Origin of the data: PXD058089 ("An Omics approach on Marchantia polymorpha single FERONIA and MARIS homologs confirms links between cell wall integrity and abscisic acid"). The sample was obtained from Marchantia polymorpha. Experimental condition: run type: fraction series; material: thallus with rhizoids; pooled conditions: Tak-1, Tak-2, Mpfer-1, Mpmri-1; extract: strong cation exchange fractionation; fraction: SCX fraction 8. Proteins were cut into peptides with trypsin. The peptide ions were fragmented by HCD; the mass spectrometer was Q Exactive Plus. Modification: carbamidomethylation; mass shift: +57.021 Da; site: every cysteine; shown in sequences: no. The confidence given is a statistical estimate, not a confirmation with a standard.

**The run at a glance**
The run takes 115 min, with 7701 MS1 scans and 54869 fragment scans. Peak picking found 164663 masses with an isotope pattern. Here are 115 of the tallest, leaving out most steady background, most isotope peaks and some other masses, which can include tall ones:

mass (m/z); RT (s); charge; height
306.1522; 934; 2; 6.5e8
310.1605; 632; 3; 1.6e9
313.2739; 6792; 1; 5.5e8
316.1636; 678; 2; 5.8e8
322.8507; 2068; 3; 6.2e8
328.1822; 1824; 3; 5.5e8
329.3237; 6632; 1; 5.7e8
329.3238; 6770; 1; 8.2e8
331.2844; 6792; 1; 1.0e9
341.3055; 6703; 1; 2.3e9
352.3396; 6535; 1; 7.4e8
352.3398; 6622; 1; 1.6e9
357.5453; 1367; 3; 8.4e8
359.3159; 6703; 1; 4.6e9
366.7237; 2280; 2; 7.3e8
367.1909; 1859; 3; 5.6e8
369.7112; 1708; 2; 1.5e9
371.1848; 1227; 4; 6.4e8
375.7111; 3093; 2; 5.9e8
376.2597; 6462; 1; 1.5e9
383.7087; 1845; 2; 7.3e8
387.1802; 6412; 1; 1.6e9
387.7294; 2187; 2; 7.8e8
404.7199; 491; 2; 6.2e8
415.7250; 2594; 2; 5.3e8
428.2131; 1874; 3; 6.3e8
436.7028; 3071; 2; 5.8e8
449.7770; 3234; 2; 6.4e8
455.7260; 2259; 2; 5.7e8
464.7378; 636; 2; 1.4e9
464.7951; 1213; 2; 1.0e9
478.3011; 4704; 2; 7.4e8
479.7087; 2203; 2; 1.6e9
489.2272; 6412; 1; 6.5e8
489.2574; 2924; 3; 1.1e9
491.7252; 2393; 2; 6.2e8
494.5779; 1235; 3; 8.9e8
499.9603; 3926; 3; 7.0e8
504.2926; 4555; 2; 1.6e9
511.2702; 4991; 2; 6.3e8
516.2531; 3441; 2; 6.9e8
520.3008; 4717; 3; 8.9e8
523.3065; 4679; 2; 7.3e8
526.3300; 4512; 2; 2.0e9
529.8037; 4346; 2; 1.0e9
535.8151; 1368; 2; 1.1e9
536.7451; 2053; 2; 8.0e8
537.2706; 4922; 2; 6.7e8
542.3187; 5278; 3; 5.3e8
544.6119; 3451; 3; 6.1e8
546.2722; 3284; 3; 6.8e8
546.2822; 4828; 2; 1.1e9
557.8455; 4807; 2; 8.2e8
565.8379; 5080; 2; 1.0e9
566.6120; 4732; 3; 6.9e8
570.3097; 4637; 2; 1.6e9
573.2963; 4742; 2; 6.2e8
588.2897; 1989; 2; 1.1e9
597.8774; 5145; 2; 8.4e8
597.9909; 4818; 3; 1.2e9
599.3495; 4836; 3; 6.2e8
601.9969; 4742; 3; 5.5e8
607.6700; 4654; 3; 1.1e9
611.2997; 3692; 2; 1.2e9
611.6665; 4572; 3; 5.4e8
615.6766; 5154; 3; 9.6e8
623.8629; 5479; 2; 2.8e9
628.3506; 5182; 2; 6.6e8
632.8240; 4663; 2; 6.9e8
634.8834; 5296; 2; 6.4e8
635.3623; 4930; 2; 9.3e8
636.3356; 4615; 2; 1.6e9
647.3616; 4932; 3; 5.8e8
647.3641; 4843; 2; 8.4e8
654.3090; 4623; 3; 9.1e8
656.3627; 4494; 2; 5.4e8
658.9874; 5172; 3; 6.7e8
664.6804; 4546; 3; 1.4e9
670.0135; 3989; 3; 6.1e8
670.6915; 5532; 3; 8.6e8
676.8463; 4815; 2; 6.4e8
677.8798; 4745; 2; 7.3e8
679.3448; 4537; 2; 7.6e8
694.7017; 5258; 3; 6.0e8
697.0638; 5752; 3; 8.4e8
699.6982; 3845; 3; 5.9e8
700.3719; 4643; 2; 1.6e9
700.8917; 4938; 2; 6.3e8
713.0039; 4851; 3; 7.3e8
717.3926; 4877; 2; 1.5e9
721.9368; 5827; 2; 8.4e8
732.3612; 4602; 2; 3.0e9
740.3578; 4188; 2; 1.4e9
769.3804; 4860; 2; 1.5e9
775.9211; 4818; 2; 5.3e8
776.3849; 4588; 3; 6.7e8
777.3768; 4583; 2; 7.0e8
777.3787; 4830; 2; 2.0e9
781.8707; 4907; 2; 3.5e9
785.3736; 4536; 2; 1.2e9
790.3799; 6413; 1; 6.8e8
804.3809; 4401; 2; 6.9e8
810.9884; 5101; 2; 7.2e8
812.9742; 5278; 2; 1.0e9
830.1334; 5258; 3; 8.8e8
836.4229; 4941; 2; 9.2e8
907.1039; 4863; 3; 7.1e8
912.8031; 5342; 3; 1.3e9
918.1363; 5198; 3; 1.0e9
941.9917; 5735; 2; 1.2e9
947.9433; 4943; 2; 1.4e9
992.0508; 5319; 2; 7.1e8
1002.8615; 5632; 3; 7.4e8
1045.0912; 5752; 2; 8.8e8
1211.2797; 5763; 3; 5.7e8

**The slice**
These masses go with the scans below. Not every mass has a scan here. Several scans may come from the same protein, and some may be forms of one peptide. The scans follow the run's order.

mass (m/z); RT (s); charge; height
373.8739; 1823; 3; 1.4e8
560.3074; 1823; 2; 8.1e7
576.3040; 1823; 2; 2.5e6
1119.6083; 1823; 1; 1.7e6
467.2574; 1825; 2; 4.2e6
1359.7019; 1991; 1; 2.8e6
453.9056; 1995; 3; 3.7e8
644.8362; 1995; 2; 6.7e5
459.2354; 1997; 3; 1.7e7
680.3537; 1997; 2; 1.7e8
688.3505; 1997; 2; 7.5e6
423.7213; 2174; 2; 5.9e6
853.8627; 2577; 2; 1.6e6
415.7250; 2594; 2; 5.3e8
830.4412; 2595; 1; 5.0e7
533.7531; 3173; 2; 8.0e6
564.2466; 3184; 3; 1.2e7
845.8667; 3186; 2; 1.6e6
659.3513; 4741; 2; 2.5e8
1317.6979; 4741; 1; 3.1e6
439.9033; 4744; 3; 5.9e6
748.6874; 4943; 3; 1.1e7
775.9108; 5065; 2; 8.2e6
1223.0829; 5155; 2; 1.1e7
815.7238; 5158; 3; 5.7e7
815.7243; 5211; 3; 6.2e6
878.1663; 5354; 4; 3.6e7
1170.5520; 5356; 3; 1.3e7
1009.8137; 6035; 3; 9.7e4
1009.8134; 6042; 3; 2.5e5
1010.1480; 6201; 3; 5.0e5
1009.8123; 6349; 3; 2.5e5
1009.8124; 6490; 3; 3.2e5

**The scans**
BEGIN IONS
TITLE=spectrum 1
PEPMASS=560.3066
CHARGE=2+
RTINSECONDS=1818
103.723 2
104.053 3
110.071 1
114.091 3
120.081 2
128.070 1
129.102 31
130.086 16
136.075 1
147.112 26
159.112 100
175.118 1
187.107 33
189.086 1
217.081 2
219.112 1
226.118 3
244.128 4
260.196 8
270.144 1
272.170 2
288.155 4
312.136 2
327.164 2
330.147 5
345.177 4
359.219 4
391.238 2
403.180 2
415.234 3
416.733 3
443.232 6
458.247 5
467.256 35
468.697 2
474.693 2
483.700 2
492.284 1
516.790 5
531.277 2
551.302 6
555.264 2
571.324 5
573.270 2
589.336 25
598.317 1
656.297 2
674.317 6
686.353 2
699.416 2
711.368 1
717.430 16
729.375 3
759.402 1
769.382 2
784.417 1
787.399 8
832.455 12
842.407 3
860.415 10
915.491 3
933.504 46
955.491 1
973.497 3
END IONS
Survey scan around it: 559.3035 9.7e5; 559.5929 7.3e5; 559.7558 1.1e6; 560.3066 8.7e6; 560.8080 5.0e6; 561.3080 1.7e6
Possible peptides:
- SVTDKPTMIK	0.99
Assigned peaks: 159.11 -> a2, 933.50 -> y8, 467.26 -> y8++, 187.11 -> b2, 129.10 -> y1-H2O, 147.11 -> y1, 589.34 -> y5, 717.43 -> y6, 130.09 -> y1-NH3, 832.46 -> y7, 860.42 -> b8, 260.20 -> y2, 443.23 -> int(PTMI), 551.30 -> precursor-H2O++, 571.32 -> y5-H2O, 458.25 -> y8-H2O++, 330.15 -> int(PTM), 516.79 -> y9++, 244.13 -> int(DK), 288.16 -> b3, 359.22 -> y6++, 345.18 -> int(TDK), 973.50 -> b9, 842.41 -> b8-H2O, 104.05 -> imm(M), 416.73 -> y7++, 915.49 -> y8-H2O, 729.38 -> b7, 403.18 -> b4, 217.08 -> int(TD), 391.24 -> y3, 327.16 -> int(TDK-H2O), 531.28 -> b5, 699.42 -> y6-H2O, 312.14 -> int(PTM-H2O), 270.14 -> b3-H2O, 492.28 -> y4, 955.49 -> b9-H2O, 711.37 -> b7-H2O, 189.09 -> int(TD-CO)

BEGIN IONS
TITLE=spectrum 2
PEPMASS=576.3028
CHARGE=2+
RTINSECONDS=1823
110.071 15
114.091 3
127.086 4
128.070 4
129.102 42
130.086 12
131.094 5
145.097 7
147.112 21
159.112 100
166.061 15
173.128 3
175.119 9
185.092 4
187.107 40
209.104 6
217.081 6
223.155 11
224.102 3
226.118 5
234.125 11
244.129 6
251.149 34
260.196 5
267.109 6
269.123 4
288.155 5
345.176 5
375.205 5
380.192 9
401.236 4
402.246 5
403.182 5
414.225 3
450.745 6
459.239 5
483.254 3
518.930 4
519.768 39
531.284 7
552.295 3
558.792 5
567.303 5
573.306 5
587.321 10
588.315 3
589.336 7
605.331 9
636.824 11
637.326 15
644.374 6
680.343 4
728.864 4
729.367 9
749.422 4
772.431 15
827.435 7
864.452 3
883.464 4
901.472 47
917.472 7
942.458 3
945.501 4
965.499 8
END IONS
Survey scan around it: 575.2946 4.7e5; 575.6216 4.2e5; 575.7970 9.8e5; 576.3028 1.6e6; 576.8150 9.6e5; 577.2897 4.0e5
Against scan 1, this peptide measures about 31.99 Da heavier. Recurring here: scan 1's b2, b3, b4, b5, b7, y1 and y2. Moved by the same mass, divided by the ion's charge: scan 1's y6 to 749.42, y7 to 864.45, y8 to 965.50, y8++ to 483.25.
Possible peptides:
- SVTDKPTM[Dioxidation]IK	0.85
Assigned peaks: 159.11 -> a2, 129.10 -> y1-H2O, 187.11 -> b2, 147.11 -> y1, 130.09 -> y1-NH3, 729.37 -> b7, 965.50 -> y8, 531.28 -> b5, 345.18 -> int(TDK), 260.20 -> y2, 288.16 -> b3, 403.18 -> b4, 567.30 -> precursor-H2O++, 749.42 -> y6, 483.25 -> y8++, 864.45 -> y7

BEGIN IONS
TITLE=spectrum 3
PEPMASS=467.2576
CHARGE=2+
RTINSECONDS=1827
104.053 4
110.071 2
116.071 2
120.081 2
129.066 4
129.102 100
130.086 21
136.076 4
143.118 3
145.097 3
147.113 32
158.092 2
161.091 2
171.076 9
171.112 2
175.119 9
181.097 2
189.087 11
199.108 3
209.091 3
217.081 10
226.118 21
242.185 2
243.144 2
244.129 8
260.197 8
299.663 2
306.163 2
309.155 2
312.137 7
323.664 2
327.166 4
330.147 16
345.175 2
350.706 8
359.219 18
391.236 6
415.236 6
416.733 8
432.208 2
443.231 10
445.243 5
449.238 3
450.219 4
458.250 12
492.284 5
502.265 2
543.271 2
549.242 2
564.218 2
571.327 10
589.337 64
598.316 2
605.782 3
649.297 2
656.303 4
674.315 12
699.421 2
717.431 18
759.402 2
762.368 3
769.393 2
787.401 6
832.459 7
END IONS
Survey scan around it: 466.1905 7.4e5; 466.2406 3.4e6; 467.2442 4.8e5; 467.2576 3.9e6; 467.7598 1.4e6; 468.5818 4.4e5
Compared with scan 1, the neutral mass is about 186.10 Da lighter. The two peak together, so the shorter may have broken off the longer in the ion source. The peaks in common include that scan's y2, y3, y4, y5, y6, y6++, y7 and y7++. Shifted by that mass: that scan's b4 to 217.08 (b2 here), b5 to 345.18 (b3 here), b7 to 543.27 (b5 here), b8 to 674.32 (b6 here), b9 to 787.40 (b7 here).
Possible peptides:
- TDKPTMIK	0.99
Assigned peaks: 129.10 -> y1-H2O, 589.34 -> y5, 147.11 -> y1, 130.09 -> y1-NH3, 359.22 -> y6++, 717.43 -> y6, 330.15 -> int(PTM), 674.32 -> b6, 458.25 -> precursor-H2O++, 189.09 -> a2, 217.08 -> b2, 443.23 -> int(PTMI), 571.33 -> y5-H2O, 244.13 -> int(DK), 260.20 -> y2, 416.73 -> y7++, 350.71 -> y6-NH3++, 312.14 -> int(PTM-H2O), 832.46 -> y7, 787.40 -> b7, 391.24 -> y3, 492.28 -> y4, 656.30 -> b6-H2O, 327.17 -> b3-H2O, 104.05 -> imm(M), 199.11 -> int(PT), 345.18 -> b3, 699.42 -> y6-H2O, 543.27 -> b5, 181.10 -> int(PT-H2O), 171.11 -> int(PT-CO), 769.39 -> b7-H2O, 759.40 -> a7, 242.19 -> y2-H2O

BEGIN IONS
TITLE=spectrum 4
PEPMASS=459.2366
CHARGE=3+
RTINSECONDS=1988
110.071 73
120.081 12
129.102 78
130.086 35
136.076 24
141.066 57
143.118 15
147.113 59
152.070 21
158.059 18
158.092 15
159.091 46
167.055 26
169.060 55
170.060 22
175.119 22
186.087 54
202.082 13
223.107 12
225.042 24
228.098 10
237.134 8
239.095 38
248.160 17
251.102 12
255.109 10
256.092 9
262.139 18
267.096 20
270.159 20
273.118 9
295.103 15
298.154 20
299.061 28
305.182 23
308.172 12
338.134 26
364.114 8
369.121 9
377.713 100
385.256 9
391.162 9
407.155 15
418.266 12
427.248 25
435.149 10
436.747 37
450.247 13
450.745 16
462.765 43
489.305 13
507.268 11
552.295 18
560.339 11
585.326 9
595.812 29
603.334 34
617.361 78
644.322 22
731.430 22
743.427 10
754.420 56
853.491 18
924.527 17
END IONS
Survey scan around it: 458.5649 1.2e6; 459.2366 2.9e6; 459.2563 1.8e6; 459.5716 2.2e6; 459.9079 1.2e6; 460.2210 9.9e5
Possible peptides: no confident match

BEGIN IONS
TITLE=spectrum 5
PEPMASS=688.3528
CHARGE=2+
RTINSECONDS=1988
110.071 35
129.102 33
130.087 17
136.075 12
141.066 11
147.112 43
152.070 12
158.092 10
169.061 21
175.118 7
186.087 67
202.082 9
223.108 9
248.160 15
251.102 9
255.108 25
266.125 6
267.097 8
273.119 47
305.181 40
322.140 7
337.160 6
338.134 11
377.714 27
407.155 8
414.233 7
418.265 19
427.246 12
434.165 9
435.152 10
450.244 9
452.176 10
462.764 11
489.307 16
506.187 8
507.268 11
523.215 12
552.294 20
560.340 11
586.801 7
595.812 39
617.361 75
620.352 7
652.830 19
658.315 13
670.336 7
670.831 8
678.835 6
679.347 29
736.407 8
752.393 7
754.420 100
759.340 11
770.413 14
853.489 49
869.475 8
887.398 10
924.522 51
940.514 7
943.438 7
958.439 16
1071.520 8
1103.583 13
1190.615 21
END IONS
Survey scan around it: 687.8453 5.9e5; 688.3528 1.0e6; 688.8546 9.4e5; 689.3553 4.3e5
Possible peptides: no peptide assigned

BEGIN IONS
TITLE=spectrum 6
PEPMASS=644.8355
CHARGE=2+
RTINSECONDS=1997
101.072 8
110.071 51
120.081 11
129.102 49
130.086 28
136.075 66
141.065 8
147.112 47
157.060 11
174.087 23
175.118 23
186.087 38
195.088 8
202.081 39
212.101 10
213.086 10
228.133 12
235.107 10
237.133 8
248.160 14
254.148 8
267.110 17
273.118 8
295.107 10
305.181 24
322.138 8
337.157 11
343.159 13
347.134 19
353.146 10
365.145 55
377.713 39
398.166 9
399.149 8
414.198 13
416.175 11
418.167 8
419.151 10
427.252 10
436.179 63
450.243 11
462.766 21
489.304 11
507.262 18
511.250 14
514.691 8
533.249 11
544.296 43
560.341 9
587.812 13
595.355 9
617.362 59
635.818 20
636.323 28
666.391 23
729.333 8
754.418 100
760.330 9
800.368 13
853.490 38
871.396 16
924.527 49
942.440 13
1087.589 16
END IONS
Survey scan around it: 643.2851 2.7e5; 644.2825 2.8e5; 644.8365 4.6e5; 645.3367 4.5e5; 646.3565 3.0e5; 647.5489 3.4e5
Possible peptides:
- NSYAVHGAALGTK	0.99
Assigned peaks: 754.42 -> y8, 136.08 -> imm(Y), 436.18 -> b4, 617.36 -> y7, 365.15 -> b3, 110.07 -> imm(H), 924.53 -> y10, 129.10 -> y1-H2O, 147.11 -> y1, 544.30 -> y11++, 202.08 -> b2, 377.71 -> y8++, 853.49 -> y9, 636.32 -> precursor-NH3++, 130.09 -> y1-NH3, 305.18 -> y3, 174.09 -> a2, 462.77 -> y10++, 347.13 -> b3-H2O, 871.40 -> b9, 1087.59 -> y11, 248.16 -> y2, 800.37 -> b8, 587.81 -> y12++, 489.30 -> y5, 235.11 -> int(YA), 419.15 -> b4-NH3, 427.25 -> y9++, 560.34 -> y6, 729.33 -> b7, 322.14 -> int(SYA), 237.13 -> int(VH), 195.09 -> int(HG), 418.17 -> b4-H2O

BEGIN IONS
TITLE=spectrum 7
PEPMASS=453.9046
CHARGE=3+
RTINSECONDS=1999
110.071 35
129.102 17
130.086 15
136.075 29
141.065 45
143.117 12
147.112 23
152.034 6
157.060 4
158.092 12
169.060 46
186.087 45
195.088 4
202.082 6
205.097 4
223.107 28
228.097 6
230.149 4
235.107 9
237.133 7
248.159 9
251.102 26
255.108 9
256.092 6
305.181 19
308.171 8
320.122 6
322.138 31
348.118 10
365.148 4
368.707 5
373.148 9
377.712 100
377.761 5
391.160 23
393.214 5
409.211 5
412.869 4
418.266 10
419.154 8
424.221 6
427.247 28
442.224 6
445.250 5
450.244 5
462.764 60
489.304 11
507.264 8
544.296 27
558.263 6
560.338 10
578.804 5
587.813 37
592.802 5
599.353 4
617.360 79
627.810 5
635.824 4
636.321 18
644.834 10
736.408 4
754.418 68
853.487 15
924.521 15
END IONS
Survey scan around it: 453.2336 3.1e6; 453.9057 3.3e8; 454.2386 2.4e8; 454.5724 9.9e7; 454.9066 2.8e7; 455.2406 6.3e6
Against scan 6, this peptide measures about 71.04 Da heavier. The two peak together, so the shorter may have broken off the longer in the ion source. Recurring here: scan 6's y8, y8++, y9, y9++, y10, y10++, y11++ and y12++.
Possible peptides:
- ANSYAVHGAALGTK	0.99
Assigned peaks: 377.71 -> y8++, 617.36 -> y7, 754.42 -> y8, 462.76 -> y10++, 169.06 -> b2-NH3, 186.09 -> b2, 587.81 -> y12++, 110.07 -> imm(H), 322.14 -> int(SYA), 136.08 -> imm(Y), 427.25 -> y9++, 223.11 -> int(SY-CO), 544.30 -> y11++, 251.10 -> int(SY), 147.11 -> y1, 305.18 -> y3, 636.32 -> y13-NH3++, 129.10 -> y1-H2O, 924.52 -> y10, 130.09 -> y1-NH3, 853.49 -> y9, 158.09 -> a2, 489.30 -> y5, 560.34 -> y6, 418.27 -> y4, 644.83 -> y13++, 248.16 -> y2, 255.11 -> b3-H2O, 235.11 -> int(YA), 419.15 -> b4-NH3, 308.17 -> int(AVH), 237.13 -> int(VH), 256.09 -> b3-NH3, 202.08 -> int(NS), 578.80 -> y12-H2O++, 368.71 -> y8-H2O++, 230.15 -> y2-H2O, 635.82 -> y13-H2O++, 736.41 -> y8-H2O, 599.35 -> y7-H2O, 195.09 -> int(HG)

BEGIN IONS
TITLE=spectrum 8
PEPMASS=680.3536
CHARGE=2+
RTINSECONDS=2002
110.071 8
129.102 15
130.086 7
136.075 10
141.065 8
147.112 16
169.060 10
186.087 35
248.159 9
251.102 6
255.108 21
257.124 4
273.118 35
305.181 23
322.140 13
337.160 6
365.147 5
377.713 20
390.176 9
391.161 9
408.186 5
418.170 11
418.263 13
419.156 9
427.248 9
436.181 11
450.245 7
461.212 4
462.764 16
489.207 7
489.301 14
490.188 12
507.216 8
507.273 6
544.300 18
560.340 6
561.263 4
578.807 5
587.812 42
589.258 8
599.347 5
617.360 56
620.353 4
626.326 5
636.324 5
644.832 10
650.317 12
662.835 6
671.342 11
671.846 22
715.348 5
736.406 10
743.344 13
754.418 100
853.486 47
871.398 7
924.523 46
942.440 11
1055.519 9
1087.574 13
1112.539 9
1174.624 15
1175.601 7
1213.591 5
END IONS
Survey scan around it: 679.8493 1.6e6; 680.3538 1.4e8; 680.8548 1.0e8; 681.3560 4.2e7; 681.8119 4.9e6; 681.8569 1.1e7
Same neutral mass as scan 7, at another charge and at about the same time. Shared peaks include that scan's y8++, y9, y9++, y10, y10++, y11++, y12++ and y13++.
Possible peptides:
- ANSYAVHGAALGTK	0.99
Assigned peaks: 754.42 -> y8, 617.36 -> y7, 853.49 -> y9, 924.52 -> y10, 587.81 -> y12++, 273.12 -> b3, 186.09 -> b2, 305.18 -> y3, 671.85 -> precursor-NH3++, 255.11 -> b3-H2O, 377.71 -> y8++, 544.30 -> y11++, 462.76 -> y10++, 147.11 -> y1, 129.10 -> y1-H2O, 1174.62 -> y12, 489.30 -> y5, 1087.57 -> y11, 322.14 -> int(SYA), 743.34 -> b7, 418.26 -> y4, 490.19 -> b5-NH3, 671.34 -> precursor-H2O++, 942.44 -> b10, 436.18 -> b4, 418.17 -> b4-H2O, 136.08 -> imm(Y), 736.41 -> y8-H2O, 644.83 -> y13++, 169.06 -> b2-NH3, 1055.52 -> b11, 427.25 -> y9++, 419.16 -> b4-NH3, 248.16 -> y2, 1112.54 -> b12, 110.07 -> imm(H), 507.22 -> b5, 589.26 -> b6-NH3, 871.40 -> b9, 130.09 -> y1-NH3, 489.21 -> b5-H2O, 251.10 -> int(SY), 560.34 -> y6, 337.16 -> int(HGAA), 636.32 -> y13-NH3++, 599.35 -> y7-H2O, 1213.59 -> b13, 408.19 -> a4, 715.35 -> a7, 578.81 -> y12-H2O++

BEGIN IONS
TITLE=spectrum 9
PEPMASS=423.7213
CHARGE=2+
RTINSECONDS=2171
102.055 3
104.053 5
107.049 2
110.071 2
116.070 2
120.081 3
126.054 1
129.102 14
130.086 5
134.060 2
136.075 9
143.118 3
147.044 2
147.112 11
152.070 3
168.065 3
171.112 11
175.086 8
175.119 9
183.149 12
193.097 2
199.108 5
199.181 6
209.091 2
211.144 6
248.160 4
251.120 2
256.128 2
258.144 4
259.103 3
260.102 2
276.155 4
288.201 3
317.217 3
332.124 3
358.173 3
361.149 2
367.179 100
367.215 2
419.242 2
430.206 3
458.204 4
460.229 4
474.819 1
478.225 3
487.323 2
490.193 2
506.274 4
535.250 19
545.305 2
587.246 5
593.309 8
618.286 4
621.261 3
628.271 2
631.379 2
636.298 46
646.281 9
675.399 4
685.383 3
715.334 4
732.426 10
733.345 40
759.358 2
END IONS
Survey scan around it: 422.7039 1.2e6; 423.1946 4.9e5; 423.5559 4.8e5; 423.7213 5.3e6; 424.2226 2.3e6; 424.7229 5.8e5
Possible peptides:
- LPTGW[Oxidation]EK	0.90
Assigned peaks: 367.18 -> y6++, 636.30 -> y5, 733.35 -> y6, 535.25 -> y4, 129.10 -> y1-H2O, 183.15 -> a2, 147.11 -> y1, 171.11 -> int(PT-CO), 211.14 -> b2, 587.25 -> int(PTGW[Oxidation]E), 130.09 -> y1-NH3, 199.11 -> int(PT), 618.29 -> y5-H2O, 715.33 -> y6-H2O, 458.20 -> int(PTGW[Oxidation]), 276.16 -> y2, 258.14 -> y2-H2O, 358.17 -> y6-H2O++, 478.23 -> y3, 332.12 -> int(W[Oxidation]E), 102.06 -> imm(E), 361.15 -> int(TGW[Oxidation]), 260.10 -> int(GW[Oxidation]), 490.19 -> int(TGW[Oxidation]E), 256.13 -> int(PTG)

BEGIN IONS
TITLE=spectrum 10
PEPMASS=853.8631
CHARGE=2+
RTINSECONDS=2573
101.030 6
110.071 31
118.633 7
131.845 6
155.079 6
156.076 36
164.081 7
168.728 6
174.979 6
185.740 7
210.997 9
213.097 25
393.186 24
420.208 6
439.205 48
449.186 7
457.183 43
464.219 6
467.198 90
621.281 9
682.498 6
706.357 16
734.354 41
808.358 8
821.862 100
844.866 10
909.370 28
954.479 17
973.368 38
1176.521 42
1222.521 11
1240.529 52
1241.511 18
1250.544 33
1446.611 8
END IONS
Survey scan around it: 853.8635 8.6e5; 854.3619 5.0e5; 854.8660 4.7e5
Possible peptides:
- ANSGHPGLPMGCAPM[Oxidation]GH	0.80
- ANSGHPGLPMGCAP[Oxidation]MGH	0.05
The peaks do not settle the modification site.
Assigned peaks, assuming the first: 821.86 -> precursor-CH4SO++, 467.20 -> b5, 1240.53 -> y12, 439.21 -> a5, 457.18 -> y4, 1176.52 -> y12-CH4SO, 734.35 -> b8, 973.37 -> y9, 156.08 -> y1, 1250.54 -> b13, 110.07 -> imm(H), 909.37 -> y9-CH4SO, 213.10 -> y2, 393.19 -> y4-CH4SO, 706.36 -> a8, 844.87 -> precursor-H2O++, 621.28 -> b7, 449.19 -> b5-H2O

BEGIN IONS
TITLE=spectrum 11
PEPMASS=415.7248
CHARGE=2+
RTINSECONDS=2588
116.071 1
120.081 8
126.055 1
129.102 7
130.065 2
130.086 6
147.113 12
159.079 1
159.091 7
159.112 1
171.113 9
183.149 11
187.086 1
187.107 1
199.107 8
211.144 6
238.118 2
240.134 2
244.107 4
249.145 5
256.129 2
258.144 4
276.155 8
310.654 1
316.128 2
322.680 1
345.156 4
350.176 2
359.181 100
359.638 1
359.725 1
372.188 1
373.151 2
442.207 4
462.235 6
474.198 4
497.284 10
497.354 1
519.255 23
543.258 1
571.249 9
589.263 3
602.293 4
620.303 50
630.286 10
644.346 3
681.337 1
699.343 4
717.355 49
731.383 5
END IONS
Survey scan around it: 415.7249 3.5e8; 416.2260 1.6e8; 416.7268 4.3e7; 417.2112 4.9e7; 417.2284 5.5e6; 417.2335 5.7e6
Relative to scan 9, this peptide measures about 15.99 Da lighter. The peaks in common include scan 9's b2, y1 and y2. Moved by the same mass, divided by the ion's charge: that scan's y3 to 462.24, y4 to 519.26, y5 to 620.30, y6 to 717.36, y6++ to 359.18.
Possible peptides:
- LPTGWEK	0.99
Assigned peaks: 359.18 -> y6++, 620.30 -> y5, 717.36 -> y6, 519.26 -> y4, 147.11 -> y1, 183.15 -> a2, 571.25 -> int(PTGWE), 171.11 -> int(PT-CO), 276.16 -> y2, 199.11 -> int(PT), 129.10 -> y1-H2O, 159.09 -> imm(W), 211.14 -> b2, 130.09 -> y1-NH3, 462.24 -> y3, 345.16 -> int(TGW), 699.34 -> y6-H2O, 258.14 -> y2-H2O, 244.11 -> int(GW), 474.20 -> int(TGWE), 602.29 -> y5-H2O, 442.21 -> int(PTGW), 256.13 -> int(PTG), 316.13 -> int(WE), 350.18 -> y6-H2O++, 373.15 -> int(GWE), 238.12 -> int(PTG-H2O), 310.65 -> y5++

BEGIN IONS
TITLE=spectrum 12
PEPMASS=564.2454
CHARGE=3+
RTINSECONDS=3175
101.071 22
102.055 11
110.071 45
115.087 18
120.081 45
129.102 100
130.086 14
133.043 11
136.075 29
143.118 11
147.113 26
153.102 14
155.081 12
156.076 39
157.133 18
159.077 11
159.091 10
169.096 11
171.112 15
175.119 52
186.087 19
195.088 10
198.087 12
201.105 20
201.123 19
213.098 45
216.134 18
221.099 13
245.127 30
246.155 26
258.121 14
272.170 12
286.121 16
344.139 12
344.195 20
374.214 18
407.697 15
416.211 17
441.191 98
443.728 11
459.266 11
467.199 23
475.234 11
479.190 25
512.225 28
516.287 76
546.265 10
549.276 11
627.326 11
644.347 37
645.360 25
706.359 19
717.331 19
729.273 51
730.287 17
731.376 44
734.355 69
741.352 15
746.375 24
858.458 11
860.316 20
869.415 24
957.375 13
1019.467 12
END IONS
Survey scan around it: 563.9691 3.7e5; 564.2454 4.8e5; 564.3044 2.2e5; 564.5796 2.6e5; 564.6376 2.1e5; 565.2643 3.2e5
Possible peptides:
- ANSGHPGLPMGCAPMGH	0.99
Assigned peaks: 441.19 -> y4, 734.36 -> b8, 729.27 -> y7, 213.10 -> y2, 110.07 -> imm(H), 156.08 -> y1, 245.13 -> a3, 512.23 -> y5, 479.19 -> y9++, 467.20 -> b5, 860.32 -> y8, 186.09 -> b2, 717.33 -> b8-NH3, 706.36 -> a8, 416.21 -> b9++, 286.12 -> int(PMG), 407.70 -> b9-NH3++, 957.38 -> y9, 221.10 -> y4++, 1019.47 -> b11, 344.14 -> y3, 133.04 -> imm(C(cam)), 195.09 -> y2-H2O

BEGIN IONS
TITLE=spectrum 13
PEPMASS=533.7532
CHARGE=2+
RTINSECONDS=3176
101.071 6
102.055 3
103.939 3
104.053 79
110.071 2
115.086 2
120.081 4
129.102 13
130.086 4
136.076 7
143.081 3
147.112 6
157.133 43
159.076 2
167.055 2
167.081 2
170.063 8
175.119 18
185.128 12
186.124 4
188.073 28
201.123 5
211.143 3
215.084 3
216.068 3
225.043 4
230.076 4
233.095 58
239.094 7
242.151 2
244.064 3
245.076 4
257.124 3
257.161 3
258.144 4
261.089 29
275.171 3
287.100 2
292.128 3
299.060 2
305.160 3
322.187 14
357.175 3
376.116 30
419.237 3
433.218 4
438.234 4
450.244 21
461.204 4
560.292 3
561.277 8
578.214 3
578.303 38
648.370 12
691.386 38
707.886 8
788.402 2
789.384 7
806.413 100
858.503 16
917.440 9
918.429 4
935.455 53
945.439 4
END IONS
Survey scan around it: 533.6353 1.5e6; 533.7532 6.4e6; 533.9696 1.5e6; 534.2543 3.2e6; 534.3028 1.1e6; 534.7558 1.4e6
Possible peptides:
- MEDLQQFR	0.99
Assigned peaks: 806.41 -> y6, 104.05 -> imm(M), 233.10 -> a2, 935.46 -> y7, 691.39 -> y5, 578.30 -> y4, 376.12 -> b3, 261.09 -> b2, 450.24 -> y3, 175.12 -> y1, 322.19 -> y2, 917.44 -> y7-H2O, 561.28 -> y4-NH3, 789.38 -> y6-NH3, 101.07 -> imm(Q), 245.08 -> int(ED), 918.43 -> y7-NH3, 433.22 -> y3-NH3, 120.08 -> imm(F), 102.06 -> imm(E), 560.29 -> y4-H2O, 257.12 -> int(QQ), 357.18 -> int(DLQ), 305.16 -> y2-NH3, 788.40 -> y6-H2O, 242.15 -> int(LQ)

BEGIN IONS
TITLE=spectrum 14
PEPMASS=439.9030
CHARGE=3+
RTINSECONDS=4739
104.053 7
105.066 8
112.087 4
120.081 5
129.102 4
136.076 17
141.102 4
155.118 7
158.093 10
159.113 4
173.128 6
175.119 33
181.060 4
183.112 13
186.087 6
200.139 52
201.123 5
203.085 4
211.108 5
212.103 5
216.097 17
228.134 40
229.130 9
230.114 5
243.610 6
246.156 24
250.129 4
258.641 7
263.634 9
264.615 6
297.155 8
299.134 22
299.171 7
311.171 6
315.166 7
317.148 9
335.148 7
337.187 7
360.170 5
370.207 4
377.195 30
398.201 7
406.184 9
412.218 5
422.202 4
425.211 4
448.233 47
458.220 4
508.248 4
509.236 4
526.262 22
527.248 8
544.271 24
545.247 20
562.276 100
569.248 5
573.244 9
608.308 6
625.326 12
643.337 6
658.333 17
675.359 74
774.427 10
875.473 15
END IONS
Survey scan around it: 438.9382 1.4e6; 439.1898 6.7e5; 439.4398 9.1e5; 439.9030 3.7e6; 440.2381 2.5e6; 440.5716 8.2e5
Possible peptides:
- NLSQTVLNAMAR	0.99
Assigned peaks: 562.28 -> y5, 675.36 -> y6, 200.14 -> a2, 448.23 -> y4, 228.13 -> b2, 175.12 -> y1, 377.20 -> y3, 544.27 -> b5, 246.16 -> y2, 526.26 -> b5-H2O, 545.25 -> y5-NH3, 216.10 -> int(SQ), 658.33 -> y6-NH3, 875.47 -> y8, 183.11 -> int(LS-H2O), 625.33 -> b6-H2O, 774.43 -> y7, 158.09 -> y1-NH3, 229.13 -> y2-NH3, 527.25 -> b5-NH3, 297.16 -> b3-H2O, 315.17 -> b3, 299.17 -> int(LNA), 104.05 -> imm(M), 643.34 -> b6, 186.09 -> int(NA), 173.13 -> int(LS-CO), 360.17 -> y3-NH3, 211.11 -> b2-NH3, 212.10 -> int(QT-H2O), 201.12 -> int(LS), 230.11 -> int(QT), 112.09 -> imm(R-NH3), 203.09 -> int(AM), 425.21 -> b4-H2O

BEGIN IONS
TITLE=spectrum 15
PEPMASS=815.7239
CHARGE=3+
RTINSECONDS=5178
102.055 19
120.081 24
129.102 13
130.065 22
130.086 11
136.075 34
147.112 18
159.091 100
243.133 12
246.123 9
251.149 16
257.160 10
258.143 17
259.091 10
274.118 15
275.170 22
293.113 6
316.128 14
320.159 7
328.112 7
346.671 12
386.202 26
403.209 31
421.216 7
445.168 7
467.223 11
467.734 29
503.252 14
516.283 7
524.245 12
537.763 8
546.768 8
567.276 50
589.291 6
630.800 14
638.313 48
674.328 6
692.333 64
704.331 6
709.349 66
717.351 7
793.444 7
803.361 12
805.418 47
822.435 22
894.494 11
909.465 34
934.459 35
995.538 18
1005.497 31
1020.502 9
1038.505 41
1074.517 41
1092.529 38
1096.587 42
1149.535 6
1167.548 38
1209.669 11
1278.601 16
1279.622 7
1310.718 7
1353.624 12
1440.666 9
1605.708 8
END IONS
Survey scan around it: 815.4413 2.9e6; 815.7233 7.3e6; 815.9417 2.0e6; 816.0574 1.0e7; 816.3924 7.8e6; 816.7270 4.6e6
Possible peptides:
- HLTDGPALEASWEESLAAYEQK	0.99
Assigned peaks: 159.09 -> imm(W), 709.35 -> y6, 692.33 -> b7, 567.28 -> y4, 638.31 -> y5, 805.42 -> b8, 1038.51 -> y9, 1074.52 -> b11-H2O, 1167.55 -> y10, 1092.53 -> b11, 934.46 -> b9, 909.47 -> y8, 136.08 -> imm(Y), 1005.50 -> b10, 403.21 -> b8++, 467.73 -> b9++, 386.20 -> y3-H2O, 822.44 -> y7, 275.17 -> y2, 102.06 -> imm(E), 147.11 -> y1, 258.14 -> y2-NH3, 1278.60 -> b12, 251.15 -> b2, 274.12 -> int(SW), 316.13 -> int(WE), 503.25 -> b10++, 630.80 -> b12-H2O++, 129.10 -> y1-H2O, 1353.62 -> y11, 346.67 -> b7++, 243.13 -> int(LE), 524.25 -> b5, 803.36 -> b15-H2O++, 130.09 -> y1-NH3, 467.22 -> b4, 257.16 -> y2-H2O, 259.09 -> int(EE), 1440.67 -> y12, 246.12 -> int(SW-CO), 1020.50 -> y9-H2O, 546.77 -> b11++, 537.76 -> b11-H2O++, 1605.71 -> b15-H2O, 445.17 -> int(WEE), 293.11 -> int(YE), 1149.54 -> y10-H2O, 674.33 -> b7-H2O, 704.33 -> b13++

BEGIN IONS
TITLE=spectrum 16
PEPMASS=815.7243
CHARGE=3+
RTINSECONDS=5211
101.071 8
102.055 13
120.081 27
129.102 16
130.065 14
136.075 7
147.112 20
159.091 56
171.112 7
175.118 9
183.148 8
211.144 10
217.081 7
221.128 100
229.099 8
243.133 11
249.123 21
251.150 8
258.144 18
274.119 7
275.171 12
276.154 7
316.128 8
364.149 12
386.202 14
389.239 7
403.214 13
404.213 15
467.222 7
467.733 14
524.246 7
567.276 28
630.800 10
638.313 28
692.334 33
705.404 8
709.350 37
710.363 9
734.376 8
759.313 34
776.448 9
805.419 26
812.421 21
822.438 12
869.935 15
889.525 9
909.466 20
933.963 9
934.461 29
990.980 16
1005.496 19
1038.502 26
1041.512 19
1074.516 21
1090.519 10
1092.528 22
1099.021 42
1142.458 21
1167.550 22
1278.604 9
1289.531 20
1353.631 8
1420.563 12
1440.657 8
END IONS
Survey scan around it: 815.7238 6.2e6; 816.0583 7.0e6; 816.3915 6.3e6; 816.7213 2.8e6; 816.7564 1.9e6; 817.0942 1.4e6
Same precursor as scan 15. Shared peaks include scan 15's y5, y6, y7, y8, y9, y10, y11 and y12.
Possible peptides:
- HLTDGPALEASWEESLAAYEQK	0.99
Assigned peaks: 159.09 -> imm(W), 709.35 -> y6, 692.33 -> b7, 934.46 -> b9, 638.31 -> y5, 567.28 -> y4, 1038.50 -> y9, 805.42 -> b8, 1167.55 -> y10, 1092.53 -> b11, 1074.52 -> b11-H2O, 909.47 -> y8, 147.11 -> y1, 1005.50 -> b10, 258.14 -> y2-NH3, 129.10 -> y1-H2O, 404.21 -> y3, 386.20 -> y3-H2O, 467.73 -> b9++, 102.06 -> imm(E), 403.21 -> b8++, 364.15 -> int(AYE), 822.44 -> y7, 275.17 -> y2, 243.13 -> int(LE), 630.80 -> b12-H2O++, 1278.60 -> b12, 251.15 -> b2, 101.07 -> imm(Q), 316.13 -> int(WE), 1353.63 -> y11, 1440.66 -> y12, 217.08 -> int(TD), 136.08 -> imm(Y), 524.25 -> b5, 274.12 -> int(SW), 467.22 -> b4

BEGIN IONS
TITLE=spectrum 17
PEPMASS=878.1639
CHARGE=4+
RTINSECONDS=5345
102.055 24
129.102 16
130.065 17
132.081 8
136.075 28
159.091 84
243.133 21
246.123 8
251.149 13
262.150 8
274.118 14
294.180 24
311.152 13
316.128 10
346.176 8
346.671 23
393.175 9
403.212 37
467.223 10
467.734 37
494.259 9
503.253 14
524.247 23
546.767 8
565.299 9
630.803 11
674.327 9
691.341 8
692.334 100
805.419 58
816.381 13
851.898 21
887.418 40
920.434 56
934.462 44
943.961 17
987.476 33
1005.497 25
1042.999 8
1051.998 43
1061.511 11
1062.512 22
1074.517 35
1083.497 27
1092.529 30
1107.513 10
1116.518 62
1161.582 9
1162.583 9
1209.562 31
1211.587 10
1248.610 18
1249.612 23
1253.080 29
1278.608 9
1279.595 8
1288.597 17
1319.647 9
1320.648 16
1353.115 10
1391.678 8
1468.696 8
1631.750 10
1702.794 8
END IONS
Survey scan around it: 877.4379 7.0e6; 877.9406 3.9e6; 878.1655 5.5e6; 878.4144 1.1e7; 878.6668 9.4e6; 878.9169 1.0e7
Relative to scan 16, the neutral mass is about 1064.48 Da heavier. Shared peaks include that scan's b7, b8, b8++, b9, b9++, b10, b11 and b12. Moved by the same mass: scan 16's y1 to 1211.59 (y10 here), y3 to 1468.70 (y12 here), y4 to 1631.75 (y13 here), y5 to 1702.79 (y14 here).
Possible peptides:
- HLTDGPALEASWEESLAAYEQKYPEEAAEFK	0.99
Assigned peaks: 692.33 -> b7, 159.09 -> imm(W), 1116.52 -> y19++, 805.42 -> b8, 920.43 -> y8, 934.46 -> b9, 1052.00 -> y18++, 887.42 -> y15++, 467.73 -> b9++, 403.21 -> b8++, 1074.52 -> b11-H2O, 987.48 -> y17++, 1209.56 -> y20++, 1092.53 -> b11, 1253.08 -> y21++, 136.08 -> imm(Y), 1083.50 -> y9, 1005.50 -> b10, 294.18 -> y2, 102.06 -> imm(E), 346.67 -> b7++, 524.25 -> b5, 243.13 -> int(LE), 851.90 -> y14++, 943.96 -> y16++, 1288.60 -> y22++, 129.10 -> y1-H2O, 503.25 -> b10++, 274.12 -> int(SW), 311.15 -> b6++, 816.38 -> y13++, 251.15 -> b2, 630.80 -> b12-H2O++, 1631.75 -> y13, 1107.51 -> y19-H2O++, 1353.12 -> y23++, 467.22 -> b4, 1211.59 -> y10, 316.13 -> int(WE), 494.26 -> y4, 674.33 -> b7-H2O, 1278.61 -> b12, 565.30 -> y5, 546.77 -> b11++, 246.12 -> int(SW-CO), 1279.60 -> y22-H2O++, 1468.70 -> y12, 1043.00 -> y18-H2O++, 1702.79 -> y14

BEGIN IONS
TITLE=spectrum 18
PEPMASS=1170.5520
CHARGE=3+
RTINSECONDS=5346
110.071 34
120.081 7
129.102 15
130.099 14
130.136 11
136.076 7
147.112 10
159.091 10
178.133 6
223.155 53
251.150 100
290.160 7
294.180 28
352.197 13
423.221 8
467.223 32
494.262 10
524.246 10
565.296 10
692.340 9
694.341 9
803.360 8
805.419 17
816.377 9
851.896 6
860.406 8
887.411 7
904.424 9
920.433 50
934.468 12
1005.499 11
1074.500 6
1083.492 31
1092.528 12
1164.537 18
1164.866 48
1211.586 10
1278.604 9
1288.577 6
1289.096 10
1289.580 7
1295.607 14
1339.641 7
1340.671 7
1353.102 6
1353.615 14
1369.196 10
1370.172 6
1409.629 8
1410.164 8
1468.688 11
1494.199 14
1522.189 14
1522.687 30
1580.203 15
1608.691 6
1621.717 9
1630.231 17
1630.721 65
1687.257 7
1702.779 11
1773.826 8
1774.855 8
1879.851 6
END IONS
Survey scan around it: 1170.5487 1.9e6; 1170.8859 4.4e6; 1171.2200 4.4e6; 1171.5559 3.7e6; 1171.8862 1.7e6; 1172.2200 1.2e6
Same neutral mass as scan 17, at another charge and at about the same time. The peaks in common include scan 17's y10, y12, y13++, y14, y14++, y15++, y22++ and y23++.
Possible peptides:
- HLTDGPALEASWEESLAAYEQKYPEEAAEFK	0.99
Assigned peaks: 251.15 -> b2, 1630.72 -> y29++ 13C, 223.16 -> a2, 920.43 -> y8, 1164.87 -> precursor-NH3+++, 110.07 -> imm(H), 467.22 -> b4, 1083.49 -> y9, 1522.69 -> y27++ 13C, 294.18 -> y2, 1164.54 -> precursor-H2O+++, 1630.23 -> y29++, 805.42 -> b8, 129.10 -> y1-H2O, 1522.19 -> y27++, 1353.62 -> y23++ 13C, 1295.61 -> b23++, 352.20 -> b3, 934.47 -> b9, 1092.53 -> b11, 1468.69 -> y12, 1005.50 -> b10, 1702.78 -> y14, 1211.59 -> y10, 524.25 -> b5, 159.09 -> imm(W), 147.11 -> y1, 494.26 -> y4, 565.30 -> y5, 692.34 -> b7, 904.42 -> b17++, 694.34 -> y6, 816.38 -> y13++, 1278.60 -> b12, 1621.72 -> y29-NH3++, 423.22 -> y3, 803.36 -> b15-H2O++, 1773.83 -> y15, 136.08 -> imm(Y), 1339.64 -> y11, 887.41 -> y15++, 120.08 -> imm(F), 1288.58 -> y22++, 1353.10 -> y23++, 851.90 -> y14++

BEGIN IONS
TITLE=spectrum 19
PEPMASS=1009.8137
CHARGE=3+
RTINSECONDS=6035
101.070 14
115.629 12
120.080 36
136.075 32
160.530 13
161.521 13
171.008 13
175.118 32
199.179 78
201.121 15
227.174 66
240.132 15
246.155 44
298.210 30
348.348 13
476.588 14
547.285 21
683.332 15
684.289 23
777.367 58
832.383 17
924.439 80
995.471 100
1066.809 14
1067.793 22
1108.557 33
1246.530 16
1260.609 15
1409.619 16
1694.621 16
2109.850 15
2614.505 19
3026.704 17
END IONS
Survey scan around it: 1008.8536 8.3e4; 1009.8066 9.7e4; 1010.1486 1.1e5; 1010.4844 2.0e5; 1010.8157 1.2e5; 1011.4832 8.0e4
Possible peptides:
- LIAFYDDNHISIDGDTEIAFTESVDAR	0.90
Assigned peaks: 995.47 -> y9, 924.44 -> y8, 199.18 -> a2, 227.17 -> b2, 777.37 -> y7, 246.16 -> y2, 120.08 -> imm(F), 1108.56 -> y10, 175.12 -> y1, 136.08 -> imm(Y), 298.21 -> b3, 547.29 -> y5, 201.12 -> int(IS)

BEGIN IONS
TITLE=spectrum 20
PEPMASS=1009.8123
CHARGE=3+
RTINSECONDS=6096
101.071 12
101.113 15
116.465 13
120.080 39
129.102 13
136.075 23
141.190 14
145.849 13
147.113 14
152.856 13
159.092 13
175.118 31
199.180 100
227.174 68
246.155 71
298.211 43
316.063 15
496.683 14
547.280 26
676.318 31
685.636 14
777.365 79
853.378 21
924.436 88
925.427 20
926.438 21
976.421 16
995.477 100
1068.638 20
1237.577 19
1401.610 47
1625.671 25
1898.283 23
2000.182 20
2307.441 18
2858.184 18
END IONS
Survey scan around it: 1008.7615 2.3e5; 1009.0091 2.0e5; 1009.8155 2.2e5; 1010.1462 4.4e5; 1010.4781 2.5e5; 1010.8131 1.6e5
Same precursor as scan 19. Recurring here: that scan's b2, b3, y1, y2, y5, y7, y8 and y9.
Possible peptides:
- LIAFYDDNHISIDGDTEIAFTESVDAR	0.90
Assigned peaks: 995.48 -> y9, 199.18 -> a2, 924.44 -> y8, 777.37 -> y7, 246.16 -> y2, 227.17 -> b2, 298.21 -> b3, 120.08 -> imm(F), 676.32 -> y6, 175.12 -> y1, 547.28 -> y5, 136.08 -> imm(Y)

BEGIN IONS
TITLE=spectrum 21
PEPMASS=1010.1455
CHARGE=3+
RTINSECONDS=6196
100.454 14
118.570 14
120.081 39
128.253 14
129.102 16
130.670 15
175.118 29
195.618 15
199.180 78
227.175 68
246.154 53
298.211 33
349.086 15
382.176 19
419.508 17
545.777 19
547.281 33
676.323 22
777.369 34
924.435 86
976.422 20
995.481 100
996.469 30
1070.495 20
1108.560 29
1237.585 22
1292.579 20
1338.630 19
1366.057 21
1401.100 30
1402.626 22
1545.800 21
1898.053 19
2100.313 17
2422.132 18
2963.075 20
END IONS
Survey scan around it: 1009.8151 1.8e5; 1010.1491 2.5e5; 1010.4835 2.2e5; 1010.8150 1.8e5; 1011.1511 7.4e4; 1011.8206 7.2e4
Possible peptides:
- LIAFYDDNHISIDGDTEIAFTESVDAR picked at isotope +1	0.85
- LIAFYDDN[Deamidated]HISIDGDTEIAFTESVDAR	0.05
A deamidated peptide is hard to tell from a heavier isotope of the unmodified one.
Assigned peaks, assuming the first: 995.48 -> y9, 924.44 -> y8, 199.18 -> a2, 227.18 -> b2, 246.15 -> y2, 120.08 -> imm(F), 777.37 -> y7, 547.28 -> y5, 298.21 -> b3, 1108.56 -> y10, 175.12 -> y1, 676.32 -> y6, 1237.59 -> y11, 545.78 -> y10-H2O++, 382.18 -> int(AFY)

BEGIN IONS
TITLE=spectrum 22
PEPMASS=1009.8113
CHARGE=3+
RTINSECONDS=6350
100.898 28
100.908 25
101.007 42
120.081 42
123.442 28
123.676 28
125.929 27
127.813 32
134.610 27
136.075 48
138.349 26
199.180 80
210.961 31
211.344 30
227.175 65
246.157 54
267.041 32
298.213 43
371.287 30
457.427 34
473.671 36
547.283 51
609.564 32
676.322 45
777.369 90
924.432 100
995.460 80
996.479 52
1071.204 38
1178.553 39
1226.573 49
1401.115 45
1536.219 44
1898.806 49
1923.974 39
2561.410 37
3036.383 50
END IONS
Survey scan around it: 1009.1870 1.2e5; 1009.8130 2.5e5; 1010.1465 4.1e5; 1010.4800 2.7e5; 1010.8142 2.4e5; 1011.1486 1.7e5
Same precursor as scan 20, but 4 min later. Recurring here: that scan's b2, b3, y2, y5, y6, y7, y8 and y9.
Possible peptides:
- LIAFYDDNHISIDGDTEIAFTESVDAR	0.90
Assigned peaks: 924.43 -> y8, 777.37 -> y7, 995.46 -> y9, 199.18 -> a2, 227.18 -> b2, 246.16 -> y2, 547.28 -> y5, 136.08 -> imm(Y), 1401.12 -> y25++, 676.32 -> y6, 298.21 -> b3, 120.08 -> imm(F)

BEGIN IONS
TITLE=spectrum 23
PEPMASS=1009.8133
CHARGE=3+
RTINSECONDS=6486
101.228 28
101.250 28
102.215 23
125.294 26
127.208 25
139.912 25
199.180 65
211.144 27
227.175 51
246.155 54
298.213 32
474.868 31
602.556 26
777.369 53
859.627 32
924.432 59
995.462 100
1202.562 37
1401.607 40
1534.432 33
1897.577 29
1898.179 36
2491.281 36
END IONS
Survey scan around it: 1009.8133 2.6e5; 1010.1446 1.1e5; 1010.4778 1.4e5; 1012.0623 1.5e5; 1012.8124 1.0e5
Same precursor as scan 19, but 8 min later. Shared peaks include that scan's b2, b3, y2, y7, y8 and y9.
Possible peptides:
- LIAFYDDNHISIDGDTEIAFTESVDAR	0.90
Assigned peaks: 995.46 -> y9, 199.18 -> a2, 924.43 -> y8, 246.16 -> y2, 777.37 -> y7, 227.18 -> b2, 1202.56 -> b10, 298.21 -> b3

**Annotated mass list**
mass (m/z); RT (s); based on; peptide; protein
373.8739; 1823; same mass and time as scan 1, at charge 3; SVTDKPTMIK; transketolase (A0A176VV86)
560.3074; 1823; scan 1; SVTDKPTMIK; transketolase (A0A176VV86)
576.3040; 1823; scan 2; SVTDKPTM[Dioxidation]IK; transketolase (A0A176VV86)
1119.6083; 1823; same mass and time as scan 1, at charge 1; SVTDKPTMIK; transketolase (A0A176VV86)
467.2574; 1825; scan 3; TDKPTMIK; transketolase (A0A176VV86)
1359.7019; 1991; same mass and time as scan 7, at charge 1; ANSYAVHGAALGTK; transketolase (A0A176VV86)
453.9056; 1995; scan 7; ANSYAVHGAALGTK; transketolase (A0A176VV86)
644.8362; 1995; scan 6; NSYAVHGAALGTK; transketolase (A0A176VV86)
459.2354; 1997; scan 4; unlabelled; -
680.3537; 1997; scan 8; ANSYAVHGAALGTK; transketolase (A0A176VV86)
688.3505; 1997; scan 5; unlabelled; -
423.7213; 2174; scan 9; LPTGW[Oxidation]EK; transketolase (A0A176VV86)
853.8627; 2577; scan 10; ANSGHPGLPMGCAPM[Oxidation]GH (site uncertain); transketolase (A0A176VV86)
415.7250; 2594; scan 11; LPTGWEK; transketolase (A0A176VV86)
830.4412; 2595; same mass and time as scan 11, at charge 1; LPTGWEK; transketolase (A0A176VV86)
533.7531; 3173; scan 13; MEDLQQFR; transketolase (A0A176VV86)
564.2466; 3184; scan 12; ANSGHPGLPMGCAPMGH; transketolase (A0A176VV86)
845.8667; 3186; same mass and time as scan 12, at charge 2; ANSGHPGLPMGCAPMGH; transketolase (A0A176VV86)
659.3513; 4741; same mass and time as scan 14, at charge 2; NLSQTVLNAMAR; transketolase (A0A176VV86)
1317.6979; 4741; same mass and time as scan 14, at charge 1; NLSQTVLNAMAR; transketolase (A0A176VV86)
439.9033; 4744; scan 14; NLSQTVLNAMAR; transketolase (A0A176VV86)
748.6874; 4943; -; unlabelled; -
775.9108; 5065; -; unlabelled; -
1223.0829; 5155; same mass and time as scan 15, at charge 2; HLTDGPALEASWEESLAAYEQK; transketolase (A0A176VV86)
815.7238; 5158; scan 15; HLTDGPALEASWEESLAAYEQK; transketolase (A0A176VV86)
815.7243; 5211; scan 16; HLTDGPALEASWEESLAAYEQK; transketolase (A0A176VV86)
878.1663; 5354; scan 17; HLTDGPALEASWEESLAAYEQKYPEEAAEFK; transketolase (A0A176VV86)
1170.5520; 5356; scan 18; HLTDGPALEASWEESLAAYEQKYPEEAAEFK; transketolase (A0A176VV86)
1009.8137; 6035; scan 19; LIAFYDDNHISIDGDTEIAFTESVDAR; transketolase (A0A176VV86)
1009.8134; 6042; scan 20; LIAFYDDNHISIDGDTEIAFTESVDAR; transketolase (A0A176VV86)
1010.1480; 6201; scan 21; LIAFYDDNHISIDGDTEIAFTESVDAR picked at isotope +1; transketolase (A0A176VV86)
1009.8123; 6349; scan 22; LIAFYDDNHISIDGDTEIAFTESVDAR; transketolase (A0A176VV86)
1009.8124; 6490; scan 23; LIAFYDDNHISIDGDTEIAFTESVDAR; transketolase (A0A176VV86)

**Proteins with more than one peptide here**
- Scans 1, 2, 3, 6, 7, 8, 9, 10, 11, 12, 13, 14, 15, 16, 17, 18, 19, 20, 21, 22 and 23: 11 peptides of transketolase (AXG93_3340s1130, A0A176VV86). These scans cover residues 235-251, 298-305, 392-418, 448-457, 470-483, 512-542, 549-555 and 571-582 of its 877 residues.